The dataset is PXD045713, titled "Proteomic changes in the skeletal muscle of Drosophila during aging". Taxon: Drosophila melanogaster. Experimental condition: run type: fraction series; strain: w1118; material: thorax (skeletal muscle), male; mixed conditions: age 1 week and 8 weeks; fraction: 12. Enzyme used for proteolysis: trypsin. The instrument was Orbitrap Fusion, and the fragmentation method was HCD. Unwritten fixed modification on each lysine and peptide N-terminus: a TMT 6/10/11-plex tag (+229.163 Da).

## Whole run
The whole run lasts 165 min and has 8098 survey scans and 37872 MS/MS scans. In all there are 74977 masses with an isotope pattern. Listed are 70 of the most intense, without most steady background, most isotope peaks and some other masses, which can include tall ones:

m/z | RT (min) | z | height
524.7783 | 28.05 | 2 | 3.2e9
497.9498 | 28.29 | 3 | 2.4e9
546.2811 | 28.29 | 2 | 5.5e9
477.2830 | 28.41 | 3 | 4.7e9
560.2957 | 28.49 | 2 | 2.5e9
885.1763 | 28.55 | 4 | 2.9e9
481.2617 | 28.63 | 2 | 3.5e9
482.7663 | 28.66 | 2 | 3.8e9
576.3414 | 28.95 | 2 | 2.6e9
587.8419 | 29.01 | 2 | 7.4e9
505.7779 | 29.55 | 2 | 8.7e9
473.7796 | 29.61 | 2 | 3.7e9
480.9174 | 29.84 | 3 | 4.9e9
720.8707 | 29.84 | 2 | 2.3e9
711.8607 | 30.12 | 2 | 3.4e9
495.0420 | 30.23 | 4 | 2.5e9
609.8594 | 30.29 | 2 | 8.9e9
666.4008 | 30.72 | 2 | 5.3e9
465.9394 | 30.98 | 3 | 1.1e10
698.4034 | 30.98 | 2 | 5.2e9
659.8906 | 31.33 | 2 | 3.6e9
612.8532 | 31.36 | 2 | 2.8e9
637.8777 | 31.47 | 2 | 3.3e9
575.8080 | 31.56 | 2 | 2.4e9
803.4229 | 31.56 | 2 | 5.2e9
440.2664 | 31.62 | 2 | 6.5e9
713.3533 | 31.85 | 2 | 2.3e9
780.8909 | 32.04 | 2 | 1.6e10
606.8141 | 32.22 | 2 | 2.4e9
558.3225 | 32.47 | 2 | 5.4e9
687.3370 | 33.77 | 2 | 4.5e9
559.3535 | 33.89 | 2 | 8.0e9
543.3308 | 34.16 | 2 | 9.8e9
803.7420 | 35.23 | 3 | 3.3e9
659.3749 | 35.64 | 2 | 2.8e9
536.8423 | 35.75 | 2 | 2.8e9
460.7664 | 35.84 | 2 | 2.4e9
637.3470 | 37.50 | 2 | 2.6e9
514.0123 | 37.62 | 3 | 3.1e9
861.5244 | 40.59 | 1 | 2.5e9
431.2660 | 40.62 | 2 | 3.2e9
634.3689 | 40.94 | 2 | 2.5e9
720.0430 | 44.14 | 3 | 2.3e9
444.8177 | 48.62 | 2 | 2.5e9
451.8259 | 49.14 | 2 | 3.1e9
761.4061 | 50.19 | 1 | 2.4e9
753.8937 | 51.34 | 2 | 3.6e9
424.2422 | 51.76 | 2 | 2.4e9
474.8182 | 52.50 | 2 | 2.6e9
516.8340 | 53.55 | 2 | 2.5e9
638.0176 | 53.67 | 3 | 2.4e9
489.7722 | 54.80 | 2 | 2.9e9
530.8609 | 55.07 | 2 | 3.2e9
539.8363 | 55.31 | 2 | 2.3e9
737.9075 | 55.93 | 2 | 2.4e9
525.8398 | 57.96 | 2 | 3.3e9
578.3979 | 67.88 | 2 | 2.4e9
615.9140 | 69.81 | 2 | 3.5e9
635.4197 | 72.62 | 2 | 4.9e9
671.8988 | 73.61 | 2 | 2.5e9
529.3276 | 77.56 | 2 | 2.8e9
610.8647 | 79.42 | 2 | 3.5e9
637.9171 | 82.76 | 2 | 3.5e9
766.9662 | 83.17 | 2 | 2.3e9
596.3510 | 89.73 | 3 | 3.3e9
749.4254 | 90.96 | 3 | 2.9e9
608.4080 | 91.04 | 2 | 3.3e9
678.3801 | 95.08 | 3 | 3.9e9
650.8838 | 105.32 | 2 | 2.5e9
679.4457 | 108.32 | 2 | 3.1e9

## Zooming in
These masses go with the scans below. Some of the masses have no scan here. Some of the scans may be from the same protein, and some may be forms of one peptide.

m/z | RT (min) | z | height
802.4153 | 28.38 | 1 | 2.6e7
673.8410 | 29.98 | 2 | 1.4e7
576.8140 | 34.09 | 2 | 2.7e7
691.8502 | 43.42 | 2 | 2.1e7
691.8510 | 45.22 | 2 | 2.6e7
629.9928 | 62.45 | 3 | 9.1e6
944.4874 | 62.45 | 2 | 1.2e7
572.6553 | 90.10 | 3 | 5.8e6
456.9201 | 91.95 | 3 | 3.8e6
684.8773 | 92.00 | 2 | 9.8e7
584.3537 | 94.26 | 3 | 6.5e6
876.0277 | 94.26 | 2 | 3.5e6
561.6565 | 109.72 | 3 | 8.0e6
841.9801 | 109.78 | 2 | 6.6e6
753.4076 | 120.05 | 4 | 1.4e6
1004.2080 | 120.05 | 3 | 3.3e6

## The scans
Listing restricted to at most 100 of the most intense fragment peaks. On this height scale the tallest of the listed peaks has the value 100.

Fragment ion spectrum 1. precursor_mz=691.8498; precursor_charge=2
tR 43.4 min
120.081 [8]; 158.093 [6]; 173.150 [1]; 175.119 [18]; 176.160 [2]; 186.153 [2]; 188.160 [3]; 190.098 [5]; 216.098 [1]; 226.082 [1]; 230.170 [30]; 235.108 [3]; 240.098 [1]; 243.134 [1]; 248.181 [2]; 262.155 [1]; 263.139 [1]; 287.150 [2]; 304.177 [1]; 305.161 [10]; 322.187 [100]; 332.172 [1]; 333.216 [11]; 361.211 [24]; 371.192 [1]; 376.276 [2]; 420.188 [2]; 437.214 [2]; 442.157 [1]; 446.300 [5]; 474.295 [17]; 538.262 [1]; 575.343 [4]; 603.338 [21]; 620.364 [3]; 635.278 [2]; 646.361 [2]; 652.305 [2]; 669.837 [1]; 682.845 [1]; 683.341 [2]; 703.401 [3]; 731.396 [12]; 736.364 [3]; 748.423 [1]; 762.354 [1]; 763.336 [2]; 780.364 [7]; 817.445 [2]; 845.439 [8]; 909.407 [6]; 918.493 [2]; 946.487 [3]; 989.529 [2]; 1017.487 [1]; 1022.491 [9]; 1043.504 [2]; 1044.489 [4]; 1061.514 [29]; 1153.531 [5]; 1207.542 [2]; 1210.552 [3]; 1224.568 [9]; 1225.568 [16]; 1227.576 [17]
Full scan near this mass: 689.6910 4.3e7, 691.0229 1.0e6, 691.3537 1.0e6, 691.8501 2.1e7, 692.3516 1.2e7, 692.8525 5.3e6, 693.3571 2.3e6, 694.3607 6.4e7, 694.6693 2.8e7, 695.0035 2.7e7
Ions assigned: 175.119 [y1], 322.187 [y2], 437.214 [y3], 538.262 [y4], 652.305 [y5], 780.364 [y6], 909.407 [y7], 1022.491 [y8], 361.211 [b1], 474.295 [b2], 603.338 [b3], 731.396 [b4], 845.439 [b5], 946.487 [b6], 1061.514 [b7], 158.093 [y1-NH3], 304.177 [y2-H2O], 305.161 [y2-NH3], 420.188 [y3-NH3], 635.278 [y5-NH3], 762.354 [y6-H2O], 763.336 [y6-NH3], 1043.504 [b7-H2O], 1044.489 [b7-NH3], 333.216 [a1], 446.300 [a2], 575.343 [a3], 703.401 [a4], 817.445 [a5], 918.493 [a6], 682.845 [precursor-H2O++], 683.341 [precursor-NH3++], 216.098 [int(NT)], 243.134 [int(IE)], 371.192 [int(IEQ)], 120.081 [imm F], 230.170 [intact tag]
Candidates: {"MIEQNTDFR": "99%"}
Protein: Golgi complex-localized glycoprotein 1, isoform B (Glg1, M9PIG4)

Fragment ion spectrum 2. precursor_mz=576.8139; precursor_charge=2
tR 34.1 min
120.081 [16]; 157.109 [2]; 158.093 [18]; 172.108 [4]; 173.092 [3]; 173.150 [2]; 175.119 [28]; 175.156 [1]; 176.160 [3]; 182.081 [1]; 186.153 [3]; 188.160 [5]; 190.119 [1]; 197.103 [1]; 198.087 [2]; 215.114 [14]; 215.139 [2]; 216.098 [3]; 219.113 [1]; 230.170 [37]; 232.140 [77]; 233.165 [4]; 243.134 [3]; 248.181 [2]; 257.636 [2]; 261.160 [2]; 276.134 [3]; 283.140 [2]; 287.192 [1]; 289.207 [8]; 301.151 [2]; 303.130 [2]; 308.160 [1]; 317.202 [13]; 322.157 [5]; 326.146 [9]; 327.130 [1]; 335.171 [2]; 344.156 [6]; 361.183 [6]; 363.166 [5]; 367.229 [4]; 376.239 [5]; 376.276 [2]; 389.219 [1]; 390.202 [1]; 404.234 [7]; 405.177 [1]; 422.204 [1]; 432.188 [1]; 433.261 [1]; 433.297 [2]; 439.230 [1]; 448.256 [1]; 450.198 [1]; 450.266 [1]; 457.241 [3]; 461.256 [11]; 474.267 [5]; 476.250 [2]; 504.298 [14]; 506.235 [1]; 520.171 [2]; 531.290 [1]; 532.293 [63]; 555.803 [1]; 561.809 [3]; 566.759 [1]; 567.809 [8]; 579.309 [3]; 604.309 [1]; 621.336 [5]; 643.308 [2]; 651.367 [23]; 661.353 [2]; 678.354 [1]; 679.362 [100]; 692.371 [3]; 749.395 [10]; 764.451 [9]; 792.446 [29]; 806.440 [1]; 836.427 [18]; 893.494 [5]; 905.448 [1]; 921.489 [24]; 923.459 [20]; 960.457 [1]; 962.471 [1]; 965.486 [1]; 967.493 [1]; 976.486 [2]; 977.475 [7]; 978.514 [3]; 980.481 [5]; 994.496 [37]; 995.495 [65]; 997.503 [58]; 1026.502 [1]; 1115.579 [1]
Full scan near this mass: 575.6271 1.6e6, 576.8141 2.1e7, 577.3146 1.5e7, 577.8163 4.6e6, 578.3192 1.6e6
Ions assigned: 175.119 [y1], 232.140 [y2], 361.183 [y3], 474.267 [y4], 621.336 [y5], 692.371 [y6], 749.395 [y7], 836.427 [y8], 317.202 [b1], 404.234 [b2], 461.256 [b3], 532.293 [b4], 679.362 [b5], 792.446 [b6], 921.489 [b7], 978.514 [b8], 157.109 [y1-H2O], 158.093 [y1-NH3], 215.114 [y2-NH3], 344.156 [y3-NH3], 457.241 [y4-NH3], 604.309 [y5-NH3], 661.353 [b5-H2O], 289.207 [a1], 376.239 [a2], 433.261 [a3], 504.298 [a4], 651.367 [a5], 764.451 [a6], 893.494 [a7], 567.809 [precursor-H2O++], 198.087 [int(SGA-H2O)], 215.139 [int(IE-CO)], 216.098 [int(SGA)], 219.113 [int(AF)], 233.165 [int(FI-CO)], 243.134 [int(IE)], 261.160 [int(FI)], 276.134 [int(GAF)], 363.166 [int(SGAF)], 389.219 [int(GAFI)], 390.202 [int(FIE)], 120.081 [imm F], 230.170 [intact tag]
Candidates: {"SSGAFIEGR": "99%"}
Protein: Adenylate cyclase type 2 (Ac76E, Q9VW60)

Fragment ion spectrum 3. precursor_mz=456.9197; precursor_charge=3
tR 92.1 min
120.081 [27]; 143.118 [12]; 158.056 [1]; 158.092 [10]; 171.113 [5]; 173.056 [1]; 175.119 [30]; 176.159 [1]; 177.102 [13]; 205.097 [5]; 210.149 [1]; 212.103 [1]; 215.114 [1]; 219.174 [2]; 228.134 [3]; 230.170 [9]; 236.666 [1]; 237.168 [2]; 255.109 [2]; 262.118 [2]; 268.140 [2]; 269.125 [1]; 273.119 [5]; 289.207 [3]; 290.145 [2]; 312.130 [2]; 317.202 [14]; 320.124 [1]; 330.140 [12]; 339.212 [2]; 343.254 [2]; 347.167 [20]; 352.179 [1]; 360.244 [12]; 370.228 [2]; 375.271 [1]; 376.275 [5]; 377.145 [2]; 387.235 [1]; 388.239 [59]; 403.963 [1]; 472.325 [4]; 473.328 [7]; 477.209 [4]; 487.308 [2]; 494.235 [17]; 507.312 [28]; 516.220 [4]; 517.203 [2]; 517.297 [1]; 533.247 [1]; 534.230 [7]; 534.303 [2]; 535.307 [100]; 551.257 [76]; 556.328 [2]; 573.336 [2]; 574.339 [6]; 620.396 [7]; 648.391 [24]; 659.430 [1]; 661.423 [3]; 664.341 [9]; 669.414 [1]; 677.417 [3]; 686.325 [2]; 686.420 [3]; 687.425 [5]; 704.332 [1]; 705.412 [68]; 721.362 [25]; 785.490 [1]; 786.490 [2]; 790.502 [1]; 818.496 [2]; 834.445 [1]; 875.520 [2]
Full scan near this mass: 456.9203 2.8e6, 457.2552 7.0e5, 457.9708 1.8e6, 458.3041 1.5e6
Ions assigned: 175.119 [y1], 290.145 [y2], 347.167 [y3], 494.235 [y4], 551.257 [y5], 664.341 [y6], 721.362 [y7], 834.445 [y8], 317.202 [b1], 388.239 [b2], 535.307 [b3], 648.391 [b4], 705.412 [b5], 818.496 [b6], 875.520 [b7], 158.092 [y1-NH3], 273.119 [y2-NH3], 330.140 [y3-NH3], 477.209 [y4-NH3], 533.247 [y5-H2O], 534.230 [y5-NH3], 704.332 [y7-NH3], 352.179 [y7-H2O++], 370.228 [b2-H2O], 517.297 [b3-H2O], 289.207 [a1], 360.244 [a2], 507.312 [a3], 620.396 [a4], 677.417 [a5], 790.502 [a6], 143.118 [int(LG-CO)], 171.113 [int(LG)], 173.056 [int(GD)], 177.102 [int(GF-CO)], 205.097 [int(GF)], 228.134 [int(GLG)], 262.118 [int(GFG)], 320.124 [int(FGD)], 377.145 [int(GFGD)], 120.081 [imm F], 230.170 [intact tag]
Candidates: {"SAFLGLGFGDR": "99%"}
Protein: NECAP-like protein CG9132 (CG9132, Q9VXB0)

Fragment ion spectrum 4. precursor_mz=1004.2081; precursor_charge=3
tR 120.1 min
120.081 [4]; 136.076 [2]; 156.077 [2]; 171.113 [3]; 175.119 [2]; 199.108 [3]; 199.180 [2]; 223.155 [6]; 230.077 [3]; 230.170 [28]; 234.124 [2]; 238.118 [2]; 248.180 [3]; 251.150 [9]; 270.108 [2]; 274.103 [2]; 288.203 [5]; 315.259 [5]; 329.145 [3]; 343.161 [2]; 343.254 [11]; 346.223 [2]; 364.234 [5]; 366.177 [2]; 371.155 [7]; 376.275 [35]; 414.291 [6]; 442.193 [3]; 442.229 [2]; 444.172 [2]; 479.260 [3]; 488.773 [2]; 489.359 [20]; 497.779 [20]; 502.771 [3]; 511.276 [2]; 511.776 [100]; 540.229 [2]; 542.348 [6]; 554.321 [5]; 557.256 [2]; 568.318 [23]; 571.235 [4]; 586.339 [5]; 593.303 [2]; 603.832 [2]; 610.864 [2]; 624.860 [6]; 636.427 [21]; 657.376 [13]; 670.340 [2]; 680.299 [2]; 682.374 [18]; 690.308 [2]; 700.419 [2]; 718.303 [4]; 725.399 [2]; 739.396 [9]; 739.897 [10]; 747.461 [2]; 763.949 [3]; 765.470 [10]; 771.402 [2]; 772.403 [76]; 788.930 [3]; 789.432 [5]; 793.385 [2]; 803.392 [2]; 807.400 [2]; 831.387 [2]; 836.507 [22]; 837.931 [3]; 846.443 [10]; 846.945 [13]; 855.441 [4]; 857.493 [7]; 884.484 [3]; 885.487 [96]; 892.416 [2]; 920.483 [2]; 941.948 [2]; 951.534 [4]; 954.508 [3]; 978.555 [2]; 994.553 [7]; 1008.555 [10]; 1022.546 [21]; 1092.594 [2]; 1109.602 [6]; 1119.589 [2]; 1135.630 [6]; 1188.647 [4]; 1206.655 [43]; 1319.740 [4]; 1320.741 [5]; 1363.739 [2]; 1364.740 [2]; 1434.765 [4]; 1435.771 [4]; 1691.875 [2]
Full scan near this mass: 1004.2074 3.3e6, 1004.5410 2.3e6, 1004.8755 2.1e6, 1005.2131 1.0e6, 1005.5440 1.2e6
Ions assigned: 376.275 [y1], 489.359 [y2], 636.427 [y3], 765.470 [y4], 836.507 [y5], 951.534 [y6], 1008.555 [y7], 1109.602 [y8], 1206.655 [y9], 603.832 [y9++], 1319.740 [y10], 1434.765 [y11], 343.254 [b1], 414.291 [b2], 542.348 [b3], 657.376 [b4], 772.403 [b5], 885.487 [b6], 1022.546 [b7], 511.776 [b7++], 1135.630 [b8], 568.318 [b8++], 624.860 [b9++], 1363.739 [b10], 682.374 [b10++], 739.396 [b11++], 788.930 [b12++], 1691.875 [b13], 846.443 [b13++], 747.461 [y4-H2O], 1188.647 [y9-H2O], 502.771 [b7-H2O++], 837.931 [b13-NH3++], 315.259 [a1], 857.493 [a6], 994.553 [a7], 171.113 [int(PT-CO)], 199.108 [int(PT)], 223.155 [int(LH-CO)], 230.077 [int(DN)], 251.150 [int(LH)], 274.103 [int(TGD)], 329.145 [int(DNV)], 343.161 [int(IDN)], 364.234 [int(LHI)], 366.177 [int(DLH)], 371.155 [int(PTGD)], 442.193 [int(PTGDA)], 442.229 [int(IDNV)], 444.172 [int(DNVD)], 479.260 [int(DLHI)], 571.235 [int(PTGDAE)], 120.081 [imm F], 230.170 [intact tag], 739.897 [b11++ isotope], 789.432 [b12++ isotope], 846.945 [b13++ isotope], 1320.741 [y10 isotope], 1364.740 [b10 isotope], 1435.771 [y11 isotope]
Candidates: {"LAQDDLHIIDNVDIPTGDAEFLK": "99%"}
Protein: Large ribosomal subunit protein uL4m (mRpL4, Q9V3D0)

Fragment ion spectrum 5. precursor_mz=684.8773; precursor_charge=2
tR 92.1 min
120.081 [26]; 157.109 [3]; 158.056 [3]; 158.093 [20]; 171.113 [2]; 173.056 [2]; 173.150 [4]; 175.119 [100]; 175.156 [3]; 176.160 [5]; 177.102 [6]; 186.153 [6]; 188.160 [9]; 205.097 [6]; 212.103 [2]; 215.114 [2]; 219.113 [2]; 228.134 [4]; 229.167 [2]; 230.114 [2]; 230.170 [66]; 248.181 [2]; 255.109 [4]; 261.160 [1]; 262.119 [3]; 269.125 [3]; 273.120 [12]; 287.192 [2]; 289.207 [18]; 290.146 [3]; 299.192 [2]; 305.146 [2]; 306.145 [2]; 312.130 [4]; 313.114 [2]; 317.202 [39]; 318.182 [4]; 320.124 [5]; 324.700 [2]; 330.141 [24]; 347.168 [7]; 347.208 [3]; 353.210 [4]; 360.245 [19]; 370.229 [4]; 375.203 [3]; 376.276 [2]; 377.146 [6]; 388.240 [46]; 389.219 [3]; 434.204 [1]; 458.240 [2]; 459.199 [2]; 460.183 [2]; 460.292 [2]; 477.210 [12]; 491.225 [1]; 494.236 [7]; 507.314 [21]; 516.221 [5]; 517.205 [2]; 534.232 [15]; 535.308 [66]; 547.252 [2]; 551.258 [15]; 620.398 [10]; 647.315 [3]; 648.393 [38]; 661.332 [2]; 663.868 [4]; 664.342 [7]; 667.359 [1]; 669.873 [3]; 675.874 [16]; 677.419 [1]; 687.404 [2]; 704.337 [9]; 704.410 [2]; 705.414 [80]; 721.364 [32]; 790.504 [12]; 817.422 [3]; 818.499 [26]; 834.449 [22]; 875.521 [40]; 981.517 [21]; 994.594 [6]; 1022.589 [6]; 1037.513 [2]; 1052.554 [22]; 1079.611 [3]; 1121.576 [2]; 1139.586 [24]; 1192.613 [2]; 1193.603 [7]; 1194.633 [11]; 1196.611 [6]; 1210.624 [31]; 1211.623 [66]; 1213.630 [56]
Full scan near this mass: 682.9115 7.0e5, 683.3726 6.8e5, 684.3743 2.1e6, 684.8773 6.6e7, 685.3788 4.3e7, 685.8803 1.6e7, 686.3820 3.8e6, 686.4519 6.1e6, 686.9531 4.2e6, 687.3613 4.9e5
Same neutral mass as scan 3, at another charge and at about the same time. Shared peaks include scan 3's y1, y2, y3, y4, y5, y6, y7 and y8.
Ions assigned: 175.119 [y1], 290.146 [y2], 347.168 [y3], 494.236 [y4], 551.258 [y5], 664.342 [y6], 721.364 [y7], 834.449 [y8], 981.517 [y9], 1052.554 [y10], 317.202 [b1], 388.240 [b2], 535.308 [b3], 648.393 [b4], 705.414 [b5], 818.499 [b6], 875.521 [b7], 1022.589 [b8], 1079.611 [b9], 1194.633 [b10], 157.109 [y1-H2O], 158.093 [y1-NH3], 273.120 [y2-NH3], 330.141 [y3-NH3], 477.210 [y4-NH3], 534.232 [y5-NH3], 647.315 [y6-NH3], 704.337 [y7-NH3], 817.422 [y8-NH3], 370.229 [b2-H2O], 687.404 [b5-H2O], 289.207 [a1], 360.245 [a2], 507.314 [a3], 620.398 [a4], 677.419 [a5], 790.504 [a6], 994.594 [a8], 675.874 [precursor-H2O++], 171.113 [int(LG)], 173.056 [int(GD)], 177.102 [int(GF-CO)], 205.097 [int(GF)], 219.113 [int(AF)], 228.134 [int(GLG)], 261.160 [int(FL)], 262.119 [int(GFG)], 318.182 [int(FLG)], 320.124 [int(FGD)], 375.203 [int(GLGF)], 377.146 [int(GFGD)], 389.219 [int(AFLG)], 120.081 [imm F], 230.170 [intact tag]
Candidates: {"SAFLGLGFGDR": "99%"}
Protein: NECAP-like protein CG9132 (CG9132, Q9VXB0)

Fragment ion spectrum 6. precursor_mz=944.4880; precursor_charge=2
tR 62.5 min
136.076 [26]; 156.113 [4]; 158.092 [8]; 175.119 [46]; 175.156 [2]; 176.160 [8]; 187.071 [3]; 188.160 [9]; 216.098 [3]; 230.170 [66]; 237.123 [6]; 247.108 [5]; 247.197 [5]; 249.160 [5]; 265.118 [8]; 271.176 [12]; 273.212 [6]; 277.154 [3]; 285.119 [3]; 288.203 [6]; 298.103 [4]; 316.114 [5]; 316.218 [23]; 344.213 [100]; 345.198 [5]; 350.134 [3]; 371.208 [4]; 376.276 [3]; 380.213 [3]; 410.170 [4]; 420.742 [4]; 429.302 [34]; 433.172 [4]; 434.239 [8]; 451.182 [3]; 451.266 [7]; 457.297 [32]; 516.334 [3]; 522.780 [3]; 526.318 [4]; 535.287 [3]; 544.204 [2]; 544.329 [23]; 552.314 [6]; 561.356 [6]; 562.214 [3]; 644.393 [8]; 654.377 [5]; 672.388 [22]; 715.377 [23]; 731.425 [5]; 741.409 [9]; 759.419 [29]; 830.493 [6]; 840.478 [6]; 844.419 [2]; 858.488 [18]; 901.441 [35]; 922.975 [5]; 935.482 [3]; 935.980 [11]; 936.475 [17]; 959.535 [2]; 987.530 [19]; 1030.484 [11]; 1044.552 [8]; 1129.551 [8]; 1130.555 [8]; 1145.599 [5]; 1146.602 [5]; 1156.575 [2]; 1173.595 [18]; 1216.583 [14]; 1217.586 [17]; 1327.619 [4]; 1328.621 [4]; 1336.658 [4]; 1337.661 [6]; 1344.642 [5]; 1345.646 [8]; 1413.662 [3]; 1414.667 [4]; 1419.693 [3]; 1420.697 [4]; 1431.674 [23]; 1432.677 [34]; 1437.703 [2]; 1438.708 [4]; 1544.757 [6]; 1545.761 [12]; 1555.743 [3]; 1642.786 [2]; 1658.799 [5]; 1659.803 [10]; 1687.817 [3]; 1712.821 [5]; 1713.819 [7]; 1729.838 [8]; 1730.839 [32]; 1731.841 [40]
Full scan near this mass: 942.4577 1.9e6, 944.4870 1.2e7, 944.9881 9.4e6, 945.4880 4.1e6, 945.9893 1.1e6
Ions assigned: 175.119 [y1], 288.203 [y2], 451.266 [y3], 552.314 [y4], 715.377 [y5], 844.419 [y6], 901.441 [y7], 1030.484 [y8], 1129.551 [y9], 1216.583 [y10], 1344.642 [y11], 1431.674 [y12], 1544.757 [y13], 344.213 [b1], 457.297 [b2], 544.329 [b3], 672.388 [b4], 759.419 [b5], 858.488 [b6], 987.530 [b7], 1044.552 [b8], 1173.595 [b9], 1336.658 [b10], 1437.703 [b11], 158.092 [y1-NH3], 271.176 [y2-NH3], 434.239 [y3-NH3], 535.287 [y4-NH3], 1327.619 [y11-NH3], 1413.662 [y12-H2O], 526.318 [b3-H2O], 654.377 [b4-H2O], 741.409 [b5-H2O], 840.478 [b6-H2O], 1156.575 [b9-NH3], 1419.693 [b11-H2O], 316.218 [a1], 429.302 [a2], 516.334 [a3], 644.393 [a4], 731.425 [a5], 830.493 [a6], 959.535 [a7], 1145.599 [a9], 935.482 [precursor-H2O++], 935.980 [precursor-NH3++], 187.071 [int(EG)], 216.098 [int(SQ)], 237.123 [int(YT-CO)], 247.108 [int(YT-H2O)], 249.160 [int(YL-CO)], 265.118 [int(YT)], 277.154 [int(YL)], 298.103 [int(EGE-H2O)], 316.114 [int(EGE)], 350.134 [int(GEY)], 451.182 [int(GEYT)], 136.076 [imm Y], 230.170 [intact tag], 936.475 [precursor-NH3++ isotope], 1130.555 [y9 isotope], 1146.602 [a9 isotope], 1217.586 [y10 isotope], 1328.621 [y11-NH3 isotope], 1337.661 [b10 isotope], 1345.646 [y11 isotope], 1414.667 [y12-H2O isotope], 1420.697 [b11-H2O isotope], 1432.677 [y12 isotope], 1438.708 [b11 isotope]
Candidates: {"NISQSVEGEYTYLR": "99%"}
Protein: FACT complex subunit spt16 (dre4, Q8IRG6)

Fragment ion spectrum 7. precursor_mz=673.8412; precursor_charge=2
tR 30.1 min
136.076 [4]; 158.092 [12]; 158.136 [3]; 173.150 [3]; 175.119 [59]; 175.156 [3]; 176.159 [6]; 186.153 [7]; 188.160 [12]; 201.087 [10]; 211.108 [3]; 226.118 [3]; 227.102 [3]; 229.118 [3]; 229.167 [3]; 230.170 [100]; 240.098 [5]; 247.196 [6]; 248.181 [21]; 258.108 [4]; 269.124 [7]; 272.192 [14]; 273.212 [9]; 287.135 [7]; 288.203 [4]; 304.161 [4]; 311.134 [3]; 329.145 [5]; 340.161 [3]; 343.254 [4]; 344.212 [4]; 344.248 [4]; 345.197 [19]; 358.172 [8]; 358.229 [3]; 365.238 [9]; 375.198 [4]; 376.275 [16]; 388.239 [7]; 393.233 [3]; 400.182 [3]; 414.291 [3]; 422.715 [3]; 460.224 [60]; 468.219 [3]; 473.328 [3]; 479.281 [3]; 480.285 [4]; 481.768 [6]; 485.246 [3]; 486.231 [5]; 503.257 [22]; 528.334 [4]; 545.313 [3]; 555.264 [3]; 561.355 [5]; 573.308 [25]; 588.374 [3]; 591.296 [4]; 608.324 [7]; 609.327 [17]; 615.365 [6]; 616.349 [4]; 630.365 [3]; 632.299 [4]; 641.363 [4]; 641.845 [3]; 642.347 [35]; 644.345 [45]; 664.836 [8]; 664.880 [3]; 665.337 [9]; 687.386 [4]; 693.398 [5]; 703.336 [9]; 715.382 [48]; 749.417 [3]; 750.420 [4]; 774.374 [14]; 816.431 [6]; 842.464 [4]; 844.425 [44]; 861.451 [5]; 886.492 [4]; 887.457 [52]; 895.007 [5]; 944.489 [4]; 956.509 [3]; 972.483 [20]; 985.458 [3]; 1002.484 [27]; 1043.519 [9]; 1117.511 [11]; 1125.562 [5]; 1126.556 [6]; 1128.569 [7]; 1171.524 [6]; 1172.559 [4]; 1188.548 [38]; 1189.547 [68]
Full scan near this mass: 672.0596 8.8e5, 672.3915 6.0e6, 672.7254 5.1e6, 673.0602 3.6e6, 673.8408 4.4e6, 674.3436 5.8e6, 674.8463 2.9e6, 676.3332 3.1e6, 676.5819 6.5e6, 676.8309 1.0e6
Ions assigned: 175.119 [y1], 304.161 [y2], 375.198 [y3], 503.257 [y4], 632.299 [y5], 703.336 [y6], 774.374 [y7], 887.457 [y8], 1002.484 [y9], 345.197 [b1], 460.224 [b2], 573.308 [b3], 644.345 [b4], 715.382 [b5], 844.425 [b6], 972.483 [b7], 1043.519 [b8], 1172.559 [b9], 158.092 [y1-NH3], 287.135 [y2-NH3], 358.172 [y3-NH3], 485.246 [y4-H2O], 486.231 [y4-NH3], 985.458 [y9-NH3], 545.313 [a3], 616.349 [a4], 687.386 [a5], 816.431 [a6], 944.489 [a7], 664.836 [precursor-H2O++], 201.087 [int(AE)], 229.118 [int(DL)], 240.098 [int(EQ-H2O)], 258.108 [int(EQ)], 311.134 [int(AEQ-H2O)], 329.145 [int(AEQ)], 400.182 [int(AAEQ)], 230.170 [intact tag], 665.337 [precursor-H2O++ isotope]
Candidates: {"DDLAAEQAER": "99%"}
Protein: FACT complex subunit spt16 (dre4, Q8IRG6)

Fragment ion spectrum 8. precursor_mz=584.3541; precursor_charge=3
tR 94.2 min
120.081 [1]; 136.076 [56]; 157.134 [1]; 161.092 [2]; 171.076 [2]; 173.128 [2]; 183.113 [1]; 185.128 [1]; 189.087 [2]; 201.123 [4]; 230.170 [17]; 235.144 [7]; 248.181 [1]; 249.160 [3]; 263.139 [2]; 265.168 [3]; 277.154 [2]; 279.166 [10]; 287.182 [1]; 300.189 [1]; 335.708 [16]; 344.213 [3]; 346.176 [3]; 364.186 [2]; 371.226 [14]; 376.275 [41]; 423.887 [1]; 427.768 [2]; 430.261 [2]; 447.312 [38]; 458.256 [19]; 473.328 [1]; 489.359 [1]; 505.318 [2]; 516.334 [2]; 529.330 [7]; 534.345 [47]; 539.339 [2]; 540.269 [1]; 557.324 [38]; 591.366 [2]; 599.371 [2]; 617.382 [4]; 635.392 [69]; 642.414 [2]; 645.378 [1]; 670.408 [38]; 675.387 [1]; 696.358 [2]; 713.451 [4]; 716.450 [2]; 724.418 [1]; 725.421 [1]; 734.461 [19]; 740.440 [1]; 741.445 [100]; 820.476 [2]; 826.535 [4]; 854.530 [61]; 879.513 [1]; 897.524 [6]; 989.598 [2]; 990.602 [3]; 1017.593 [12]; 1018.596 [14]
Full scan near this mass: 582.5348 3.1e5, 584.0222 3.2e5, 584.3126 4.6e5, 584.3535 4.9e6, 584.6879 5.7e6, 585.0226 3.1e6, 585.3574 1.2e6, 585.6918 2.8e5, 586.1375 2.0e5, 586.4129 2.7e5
Ions assigned: 376.275 [y1], 447.312 [y2], 534.345 [y3], 635.392 [y4], 734.461 [y5], 897.524 [y6], 344.213 [b1], 458.256 [b2], 557.324 [b3], 670.408 [b4], 741.445 [b5], 854.530 [b6], 1017.593 [b7], 516.334 [y3-H2O], 617.382 [y4-H2O], 716.450 [y5-H2O], 879.513 [y6-H2O], 724.418 [b5-NH3], 430.261 [a2], 529.330 [a3], 642.414 [a4], 713.451 [a5], 826.535 [a6], 989.598 [a7], 157.134 [int(LA-CO)], 161.092 [int(TS-CO)], 171.076 [int(TS-H2O)], 173.128 [int(VT-CO)], 183.113 [int(VT-H2O)], 185.128 [int(LA)], 189.087 [int(TS)], 201.123 [int(VT)], 235.144 [int(YV-CO)], 249.160 [int(LY-CO)], 263.139 [int(YV)], 277.154 [int(LY)], 346.176 [int(YVT-H2O)], 364.186 [int(YVT)], 136.076 [imm Y], 230.170 [intact tag], 990.602 [a7 isotope], 1018.596 [b7 isotope]
Candidates: {"NNVLALYVTSAK": "99%"}
Protein: SD08104p (CG9302, Q960C0)

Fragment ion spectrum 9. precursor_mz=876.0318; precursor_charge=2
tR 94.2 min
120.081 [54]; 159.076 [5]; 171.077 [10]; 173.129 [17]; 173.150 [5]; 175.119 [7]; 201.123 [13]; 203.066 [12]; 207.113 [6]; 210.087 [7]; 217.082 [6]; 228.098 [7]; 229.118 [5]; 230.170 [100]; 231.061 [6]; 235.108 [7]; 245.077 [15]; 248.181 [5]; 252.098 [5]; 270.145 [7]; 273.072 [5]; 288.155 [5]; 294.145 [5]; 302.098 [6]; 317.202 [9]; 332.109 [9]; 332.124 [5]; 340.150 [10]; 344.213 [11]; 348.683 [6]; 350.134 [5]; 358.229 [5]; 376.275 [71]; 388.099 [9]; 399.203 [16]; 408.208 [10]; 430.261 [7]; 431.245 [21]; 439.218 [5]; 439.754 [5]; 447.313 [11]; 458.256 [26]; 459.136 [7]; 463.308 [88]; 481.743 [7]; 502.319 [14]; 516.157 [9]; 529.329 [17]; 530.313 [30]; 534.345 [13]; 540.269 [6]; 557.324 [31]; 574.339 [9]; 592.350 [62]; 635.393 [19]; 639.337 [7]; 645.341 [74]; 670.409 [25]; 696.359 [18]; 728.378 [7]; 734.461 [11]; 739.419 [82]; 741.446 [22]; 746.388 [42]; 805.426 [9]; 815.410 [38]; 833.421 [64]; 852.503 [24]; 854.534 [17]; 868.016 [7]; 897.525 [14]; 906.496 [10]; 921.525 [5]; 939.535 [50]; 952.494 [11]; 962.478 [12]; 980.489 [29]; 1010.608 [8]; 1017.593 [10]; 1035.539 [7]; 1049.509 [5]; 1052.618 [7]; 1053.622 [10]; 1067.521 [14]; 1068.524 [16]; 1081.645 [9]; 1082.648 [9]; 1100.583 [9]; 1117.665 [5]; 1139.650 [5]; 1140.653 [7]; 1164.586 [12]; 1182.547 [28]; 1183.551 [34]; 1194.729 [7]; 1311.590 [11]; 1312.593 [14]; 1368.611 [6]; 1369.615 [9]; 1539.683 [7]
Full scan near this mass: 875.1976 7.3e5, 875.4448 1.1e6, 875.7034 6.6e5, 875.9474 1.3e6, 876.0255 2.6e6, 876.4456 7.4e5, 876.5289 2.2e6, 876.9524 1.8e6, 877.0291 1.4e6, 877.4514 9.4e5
The same neutral mass as scan 8, in a different charge state and at about the same time. Recurring here: scan 8's b6, b7, y1, y2, y3, y4, y5 and y6.
Ions assigned: 376.275 [y1], 447.313 [y2], 534.345 [y3], 635.393 [y4], 734.461 [y5], 897.525 [y6], 1010.608 [y7], 1081.645 [y8], 1194.729 [y9], 344.213 [b1], 458.256 [b2], 557.324 [b3], 670.409 [b4], 741.446 [b5], 854.534 [b6], 1017.593 [b7], 430.261 [a2], 529.329 [a3], 230.170 [intact tag], 1082.648 [y8 isotope]
Candidates: {"NNVLALYVTSAK": "90%"}
Protein: SD08104p (CG9302, Q960C0)

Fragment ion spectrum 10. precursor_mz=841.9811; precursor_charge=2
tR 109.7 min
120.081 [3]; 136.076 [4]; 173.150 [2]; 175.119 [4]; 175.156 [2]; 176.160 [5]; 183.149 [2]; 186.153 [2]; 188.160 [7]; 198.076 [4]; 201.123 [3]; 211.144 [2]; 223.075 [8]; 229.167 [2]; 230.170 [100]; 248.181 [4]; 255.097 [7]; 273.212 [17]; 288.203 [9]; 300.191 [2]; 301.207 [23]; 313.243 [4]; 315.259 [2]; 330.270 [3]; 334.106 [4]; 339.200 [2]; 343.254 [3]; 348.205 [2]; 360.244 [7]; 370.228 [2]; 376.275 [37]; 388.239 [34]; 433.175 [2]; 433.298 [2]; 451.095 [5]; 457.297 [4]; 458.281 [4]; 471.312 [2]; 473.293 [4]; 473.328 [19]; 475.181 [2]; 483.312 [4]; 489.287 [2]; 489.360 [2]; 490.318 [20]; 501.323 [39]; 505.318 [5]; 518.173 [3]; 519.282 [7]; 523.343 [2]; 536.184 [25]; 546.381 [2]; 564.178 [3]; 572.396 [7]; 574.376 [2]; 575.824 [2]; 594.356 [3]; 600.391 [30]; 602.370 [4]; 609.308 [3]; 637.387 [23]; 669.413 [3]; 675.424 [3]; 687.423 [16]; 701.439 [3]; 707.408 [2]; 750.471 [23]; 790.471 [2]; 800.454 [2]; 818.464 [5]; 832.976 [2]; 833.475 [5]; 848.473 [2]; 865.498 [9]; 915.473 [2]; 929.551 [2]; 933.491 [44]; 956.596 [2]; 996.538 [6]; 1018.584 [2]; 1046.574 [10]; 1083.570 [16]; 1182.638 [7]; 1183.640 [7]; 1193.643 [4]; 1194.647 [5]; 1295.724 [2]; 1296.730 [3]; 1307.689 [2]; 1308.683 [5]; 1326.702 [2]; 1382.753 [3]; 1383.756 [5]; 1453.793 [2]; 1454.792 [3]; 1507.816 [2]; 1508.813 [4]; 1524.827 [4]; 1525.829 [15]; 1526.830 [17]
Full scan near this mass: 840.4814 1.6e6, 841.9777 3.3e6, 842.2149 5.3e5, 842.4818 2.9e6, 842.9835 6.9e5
Ions assigned: 376.275 [y1], 490.318 [y2], 637.387 [y3], 750.471 [y4], 865.498 [y5], 996.538 [y6], 1083.570 [y7], 1182.638 [y8], 1295.724 [y9], 1382.753 [y10], 301.207 [b1], 388.239 [b2], 501.323 [b3], 600.391 [b4], 687.423 [b5], 818.464 [b6], 933.491 [b7], 1046.574 [b8], 1193.643 [b9], 1307.689 [b10], 473.293 [y2-NH3], 848.473 [y5-NH3], 370.228 [b2-H2O], 483.312 [b3-H2O], 669.413 [b5-H2O], 800.454 [b6-H2O], 915.473 [b7-H2O], 273.212 [a1], 360.244 [a2], 473.328 [a3], 572.396 [a4], 790.471 [a6], 1018.584 [a8], 832.976 [precursor-H2O++], 833.475 [precursor-NH3++], 201.123 [int(SL)], 300.191 [int(SLV)], 334.106 [int(SMD)], 433.175 [int(VSMD)], 120.081 [imm F], 230.170 [intact tag], 1183.640 [y8 isotope], 1194.647 [b9 isotope], 1296.730 [y9 isotope], 1383.756 [y10 isotope]
Candidates: {"ASLVSMDIFNK": "99%"}
Protein: FACT complex subunit spt16 (dre4, Q8IRG6)

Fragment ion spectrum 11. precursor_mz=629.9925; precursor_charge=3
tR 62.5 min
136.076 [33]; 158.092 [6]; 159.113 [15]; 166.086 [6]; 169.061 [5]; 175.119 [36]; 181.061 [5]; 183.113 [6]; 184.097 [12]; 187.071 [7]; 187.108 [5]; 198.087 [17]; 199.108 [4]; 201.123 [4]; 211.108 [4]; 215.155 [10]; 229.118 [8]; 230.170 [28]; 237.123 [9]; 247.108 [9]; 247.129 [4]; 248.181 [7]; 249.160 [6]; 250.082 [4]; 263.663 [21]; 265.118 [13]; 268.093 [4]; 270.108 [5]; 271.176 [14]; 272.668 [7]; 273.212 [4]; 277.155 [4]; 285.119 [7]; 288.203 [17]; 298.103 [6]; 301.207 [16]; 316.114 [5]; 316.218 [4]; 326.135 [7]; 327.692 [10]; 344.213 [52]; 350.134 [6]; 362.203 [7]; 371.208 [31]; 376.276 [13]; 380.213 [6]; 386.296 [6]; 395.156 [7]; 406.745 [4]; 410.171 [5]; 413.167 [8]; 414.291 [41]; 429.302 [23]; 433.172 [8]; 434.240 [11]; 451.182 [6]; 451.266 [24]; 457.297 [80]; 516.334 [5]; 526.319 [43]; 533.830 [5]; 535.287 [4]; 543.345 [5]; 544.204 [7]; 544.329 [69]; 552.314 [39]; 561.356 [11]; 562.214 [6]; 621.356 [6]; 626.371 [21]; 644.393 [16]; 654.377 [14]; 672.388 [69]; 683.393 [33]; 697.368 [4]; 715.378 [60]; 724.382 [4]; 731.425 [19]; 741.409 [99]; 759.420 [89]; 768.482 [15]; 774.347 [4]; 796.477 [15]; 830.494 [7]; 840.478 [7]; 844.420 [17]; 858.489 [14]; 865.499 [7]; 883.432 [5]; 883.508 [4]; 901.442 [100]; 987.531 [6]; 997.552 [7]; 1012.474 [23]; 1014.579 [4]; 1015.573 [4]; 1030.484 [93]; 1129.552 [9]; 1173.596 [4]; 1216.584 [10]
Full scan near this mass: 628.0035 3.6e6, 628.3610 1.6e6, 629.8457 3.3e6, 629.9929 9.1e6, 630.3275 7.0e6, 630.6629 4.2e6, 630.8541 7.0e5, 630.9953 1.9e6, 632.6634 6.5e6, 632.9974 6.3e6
Same neutral mass as scan 6, in a different charge state and at about the same time. Recurring here: that scan's y3, y4, y5, y6, y7, y8, y9 and y10.
Ions assigned: 175.119 [y1], 288.203 [y2], 451.266 [y3], 552.314 [y4], 715.378 [y5], 844.420 [y6], 901.442 [y7], 1030.484 [y8], 1129.552 [y9], 1216.584 [y10], 344.213 [b1], 457.297 [b2], 544.329 [b3], 672.388 [b4], 759.420 [b5], 858.489 [b6], 987.531 [b7], 1173.596 [b9], 158.092 [y1-NH3], 271.176 [y2-NH3], 434.240 [y3-NH3], 535.287 [y4-NH3], 697.368 [y5-H2O], 883.432 [y7-H2O], 1012.474 [y8-H2O], 526.319 [b3-H2O], 654.377 [b4-H2O], 741.409 [b5-H2O], 840.478 [b6-H2O], 316.218 [a1], 429.302 [a2], 516.334 [a3], 644.393 [a4], 731.425 [a5], 830.494 [a6], 159.113 [int(SV-CO)], 169.061 [int(EG-H2O)], 183.113 [int(IS-H2O)], 187.071 [int(EG)], 187.108 [int(SV)], 201.123 [int(IS)], 211.108 [int(VE-H2O)], 229.118 [int(VE)], 237.123 [int(YT-CO)], 247.108 [int(YT-H2O)], 249.160 [int(YL-CO)], 265.118 [int(YT)], 277.155 [int(YL)], 298.103 [int(EGE-H2O)], 316.114 [int(EGE)], 350.134 [int(GEY)], 451.182 [int(GEYT)], 136.076 [imm Y], 230.170 [intact tag]
Candidates: {"NISQSVEGEYTYLR": "99%"}
Protein: FACT complex subunit spt16 (dre4, Q8IRG6)

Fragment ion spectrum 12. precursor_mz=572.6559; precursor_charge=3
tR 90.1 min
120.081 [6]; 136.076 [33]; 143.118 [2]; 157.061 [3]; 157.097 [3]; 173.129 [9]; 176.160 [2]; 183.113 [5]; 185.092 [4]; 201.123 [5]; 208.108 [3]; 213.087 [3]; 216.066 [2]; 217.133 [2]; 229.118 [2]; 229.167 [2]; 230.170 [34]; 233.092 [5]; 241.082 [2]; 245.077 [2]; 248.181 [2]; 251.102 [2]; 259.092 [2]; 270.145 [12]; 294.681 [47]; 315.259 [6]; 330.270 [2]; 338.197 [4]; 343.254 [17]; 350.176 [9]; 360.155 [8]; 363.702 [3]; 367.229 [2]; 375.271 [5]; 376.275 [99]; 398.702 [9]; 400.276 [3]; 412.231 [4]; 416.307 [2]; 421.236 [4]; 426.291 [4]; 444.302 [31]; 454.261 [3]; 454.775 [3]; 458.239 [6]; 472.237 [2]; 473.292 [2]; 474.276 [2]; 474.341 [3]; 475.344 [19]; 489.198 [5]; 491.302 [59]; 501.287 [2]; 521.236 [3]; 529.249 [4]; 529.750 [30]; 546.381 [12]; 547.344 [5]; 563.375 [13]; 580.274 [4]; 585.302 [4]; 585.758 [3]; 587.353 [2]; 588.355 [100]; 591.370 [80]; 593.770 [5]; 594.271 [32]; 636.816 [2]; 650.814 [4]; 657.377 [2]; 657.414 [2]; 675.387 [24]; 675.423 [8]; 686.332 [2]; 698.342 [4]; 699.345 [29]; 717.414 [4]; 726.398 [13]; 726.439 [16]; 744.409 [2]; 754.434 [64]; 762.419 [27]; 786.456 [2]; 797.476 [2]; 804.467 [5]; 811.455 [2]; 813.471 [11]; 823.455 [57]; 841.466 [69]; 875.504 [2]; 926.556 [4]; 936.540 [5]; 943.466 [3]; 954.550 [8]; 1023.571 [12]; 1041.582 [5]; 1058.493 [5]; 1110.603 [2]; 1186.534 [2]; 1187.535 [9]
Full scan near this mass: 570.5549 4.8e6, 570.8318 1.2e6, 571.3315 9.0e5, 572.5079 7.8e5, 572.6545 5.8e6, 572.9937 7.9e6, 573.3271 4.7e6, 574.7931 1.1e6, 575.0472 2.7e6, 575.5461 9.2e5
Ions assigned: 376.275 [y1], 491.302 [y2], 588.355 [y3], 294.681 [y3++], 675.387 [y4], 338.197 [y4++], 762.419 [y5], 875.504 [y6], 343.254 [b1], 444.302 [b2], 591.370 [b3], 754.434 [b4], 841.466 [b5], 954.550 [b6], 1041.582 [b7], 473.292 [y2-H2O], 474.276 [y2-NH3], 657.377 [y4-H2O], 744.409 [y5-H2O], 426.291 [b2-H2O], 823.455 [b5-H2O], 936.540 [b6-H2O], 1023.571 [b7-H2O], 1110.603 [b8-H2O], 315.259 [a1], 416.307 [a2], 563.375 [a3], 726.439 [a4], 813.471 [a5], 926.556 [a6], 157.097 [int(SP-CO)], 173.129 [int(SL-CO)], 183.113 [int(SL-H2O)], 185.092 [int(SP)], 201.123 [int(SL)], 213.087 [int(PD)], 233.092 [int(YS-H2O)], 251.102 [int(YS)], 120.081 [imm F], 136.076 [imm Y], 230.170 [intact tag]
Candidates: {"LTFYSLSSPDK": "90%"}
Protein: Protein EFR3 homolog cmp44E (stmA, Q8IGJ0)

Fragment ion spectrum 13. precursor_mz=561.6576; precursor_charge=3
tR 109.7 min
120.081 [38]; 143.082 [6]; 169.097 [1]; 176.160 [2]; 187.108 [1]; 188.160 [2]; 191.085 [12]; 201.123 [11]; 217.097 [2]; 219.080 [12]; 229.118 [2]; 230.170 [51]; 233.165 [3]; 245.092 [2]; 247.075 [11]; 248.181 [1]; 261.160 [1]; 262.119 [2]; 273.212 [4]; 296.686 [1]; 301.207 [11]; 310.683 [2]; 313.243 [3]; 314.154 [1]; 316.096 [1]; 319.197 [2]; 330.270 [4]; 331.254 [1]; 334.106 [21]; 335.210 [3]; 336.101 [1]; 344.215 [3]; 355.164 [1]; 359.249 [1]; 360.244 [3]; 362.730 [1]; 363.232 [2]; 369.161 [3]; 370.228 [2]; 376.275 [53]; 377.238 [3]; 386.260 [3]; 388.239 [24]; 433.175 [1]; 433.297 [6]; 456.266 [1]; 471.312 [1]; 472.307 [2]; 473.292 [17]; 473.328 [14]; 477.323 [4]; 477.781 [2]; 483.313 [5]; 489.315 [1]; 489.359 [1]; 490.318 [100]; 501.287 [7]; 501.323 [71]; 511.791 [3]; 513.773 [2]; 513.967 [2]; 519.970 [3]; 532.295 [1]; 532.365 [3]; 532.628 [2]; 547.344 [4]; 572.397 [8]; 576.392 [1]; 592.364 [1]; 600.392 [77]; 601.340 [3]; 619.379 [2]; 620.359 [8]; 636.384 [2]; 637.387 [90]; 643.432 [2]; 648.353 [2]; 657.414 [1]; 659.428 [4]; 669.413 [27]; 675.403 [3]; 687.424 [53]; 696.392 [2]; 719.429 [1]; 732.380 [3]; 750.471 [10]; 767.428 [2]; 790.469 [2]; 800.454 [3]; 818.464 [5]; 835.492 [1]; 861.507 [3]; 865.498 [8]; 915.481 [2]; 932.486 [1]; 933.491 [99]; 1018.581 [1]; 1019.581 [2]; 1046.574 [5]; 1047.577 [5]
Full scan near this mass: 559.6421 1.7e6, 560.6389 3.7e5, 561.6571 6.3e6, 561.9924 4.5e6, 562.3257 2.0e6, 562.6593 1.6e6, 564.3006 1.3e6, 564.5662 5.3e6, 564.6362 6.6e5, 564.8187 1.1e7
Same neutral mass as scan 10, at another charge and at about the same time. The peaks in common include scan 10's b6, b7, b8, y1, y2, y3, y4 and y5.
Ions assigned: 376.275 [y1], 490.318 [y2], 637.387 [y3], 319.197 [y3++], 750.471 [y4], 865.498 [y5], 301.207 [b1], 388.239 [b2], 501.323 [b3], 600.392 [b4], 687.424 [b5], 818.464 [b6], 933.491 [b7], 1046.574 [b8], 359.249 [y1-NH3], 472.307 [y2-H2O], 473.292 [y2-NH3], 619.379 [y3-H2O], 620.359 [y3-NH3], 310.683 [y3-NH3++], 370.228 [b2-H2O], 483.313 [b3-H2O], 669.413 [b5-H2O], 800.454 [b6-H2O], 915.481 [b7-H2O], 273.212 [a1], 360.244 [a2], 473.328 [a3], 572.397 [a4], 659.428 [a5], 790.469 [a6], 1018.581 [a8], 169.097 [int(VS-H2O)], 187.108 [int(VS)], 191.085 [int(SM-CO)], 201.123 [int(SL)], 219.080 [int(SM)], 229.118 [int(DI)], 233.165 [int(IF-CO)], 247.075 [int(MD)], 261.160 [int(IF)], 262.119 [int(FN)], 316.096 [int(SMD-H2O)], 334.106 [int(SMD)], 433.175 [int(VSMD)], 120.081 [imm F], 230.170 [intact tag], 1047.577 [b8 isotope]
Candidates: {"ASLVSMDIFNK": "99%"}
Protein: FACT complex subunit spt16 (dre4, Q8IRG6)

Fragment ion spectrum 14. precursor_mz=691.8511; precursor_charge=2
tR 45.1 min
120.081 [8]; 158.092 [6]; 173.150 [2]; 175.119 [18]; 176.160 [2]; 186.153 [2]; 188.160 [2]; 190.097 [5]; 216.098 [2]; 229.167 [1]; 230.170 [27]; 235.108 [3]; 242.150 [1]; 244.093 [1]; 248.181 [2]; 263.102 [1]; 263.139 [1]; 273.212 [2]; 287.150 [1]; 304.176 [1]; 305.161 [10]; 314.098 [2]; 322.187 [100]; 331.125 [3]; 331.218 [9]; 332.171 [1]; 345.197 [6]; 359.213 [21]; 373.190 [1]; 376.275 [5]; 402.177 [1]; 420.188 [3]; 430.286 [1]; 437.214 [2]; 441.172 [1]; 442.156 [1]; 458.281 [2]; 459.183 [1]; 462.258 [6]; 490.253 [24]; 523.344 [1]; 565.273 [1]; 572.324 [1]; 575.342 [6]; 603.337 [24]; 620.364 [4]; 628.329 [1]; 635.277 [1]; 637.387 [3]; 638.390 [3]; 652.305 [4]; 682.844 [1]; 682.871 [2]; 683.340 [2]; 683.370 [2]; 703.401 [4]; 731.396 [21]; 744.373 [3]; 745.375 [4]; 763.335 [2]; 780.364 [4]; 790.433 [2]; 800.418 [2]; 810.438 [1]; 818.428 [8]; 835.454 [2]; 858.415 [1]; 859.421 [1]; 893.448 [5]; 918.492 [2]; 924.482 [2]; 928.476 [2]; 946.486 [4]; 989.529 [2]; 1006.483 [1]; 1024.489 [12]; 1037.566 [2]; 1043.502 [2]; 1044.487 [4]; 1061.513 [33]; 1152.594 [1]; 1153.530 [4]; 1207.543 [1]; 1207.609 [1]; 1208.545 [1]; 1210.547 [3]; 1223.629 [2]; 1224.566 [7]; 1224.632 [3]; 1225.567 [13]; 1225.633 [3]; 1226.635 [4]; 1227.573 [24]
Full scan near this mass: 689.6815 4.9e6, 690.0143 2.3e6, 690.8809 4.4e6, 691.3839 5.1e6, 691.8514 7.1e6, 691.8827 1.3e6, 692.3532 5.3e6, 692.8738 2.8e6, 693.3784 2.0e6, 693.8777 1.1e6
The same precursor as scan 1, but 2 min later. Shared peaks include that scan's b4, b6, b7, y1, y2, y3, y5 and y6.
Ions assigned: 175.119 [y1], 322.187 [y2], 437.214 [y3], 652.305 [y5], 780.364 [y6], 603.337 [b3], 731.396 [b4], 946.486 [b6], 1061.513 [b7], 158.092 [y1-NH3], 304.176 [y2-H2O], 305.161 [y2-NH3], 420.188 [y3-NH3], 635.277 [y5-NH3], 763.335 [y6-NH3], 928.476 [b6-H2O], 1043.502 [b7-H2O], 1044.487 [b7-NH3], 575.342 [a3], 703.401 [a4], 918.492 [a6], 682.844 [precursor-H2O++], 683.340 [precursor-NH3++], 216.098 [int(NT)], 235.108 [int(DF-CO)], 263.102 [int(DF)], 331.125 [int(NTD)], 459.183 [int(QNTD)], 120.081 [imm F], 230.170 [intact tag]
Candidates: {"MIEQNTDFR": "50%", "MEIQNTDFR": "40%"}
Two adjacent residues could be the other way round.
Protein: Golgi complex-localized glycoprotein 1, isoform B (Glg1, M9PIG4), if the peptide is right

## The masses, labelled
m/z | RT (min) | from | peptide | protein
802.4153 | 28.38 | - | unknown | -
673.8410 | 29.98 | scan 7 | DDLAAEQAER | dre4
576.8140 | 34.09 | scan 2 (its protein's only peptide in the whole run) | SSGAFIEGR | Ac76E (rests on one peptide)
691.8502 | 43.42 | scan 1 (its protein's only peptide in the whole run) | MIEQNTDFR | Glg1 (rests on one peptide)
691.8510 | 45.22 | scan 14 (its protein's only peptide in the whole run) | MIEQNTDFR (uncertain) | Glg1, if the peptide is right (rests on one peptide)
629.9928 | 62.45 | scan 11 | NISQSVEGEYTYLR | dre4
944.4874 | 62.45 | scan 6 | NISQSVEGEYTYLR | dre4
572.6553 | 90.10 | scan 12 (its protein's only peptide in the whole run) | LTFYSLSSPDK | stmA (rests on one peptide)
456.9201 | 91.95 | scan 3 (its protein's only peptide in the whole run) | SAFLGLGFGDR | CG9132 (rests on one peptide)
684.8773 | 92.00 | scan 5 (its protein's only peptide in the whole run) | SAFLGLGFGDR | CG9132 (rests on one peptide)
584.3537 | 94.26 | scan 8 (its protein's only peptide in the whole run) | NNVLALYVTSAK | SD08104p (Q960C0) (rests on one peptide)
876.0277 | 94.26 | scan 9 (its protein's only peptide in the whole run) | NNVLALYVTSAK | SD08104p (Q960C0) (rests on one peptide)
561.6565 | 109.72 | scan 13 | ASLVSMDIFNK | dre4
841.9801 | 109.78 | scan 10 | ASLVSMDIFNK | dre4
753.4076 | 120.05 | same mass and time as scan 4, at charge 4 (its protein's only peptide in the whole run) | LAQDDLHIIDNVDIPTGDAEFLK | mRpL4 (rests on one peptide)
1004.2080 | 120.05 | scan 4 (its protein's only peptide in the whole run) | LAQDDLHIIDNVDIPTGDAEFLK | mRpL4 (rests on one peptide)

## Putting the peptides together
- Scans 6, 7, 10, 11 and 13: 3 peptides of FACT complex subunit spt16 (dre4, Q8IRG6). These scans cover residues 187-197, 562-575 and 767-776 of its 1083 residues.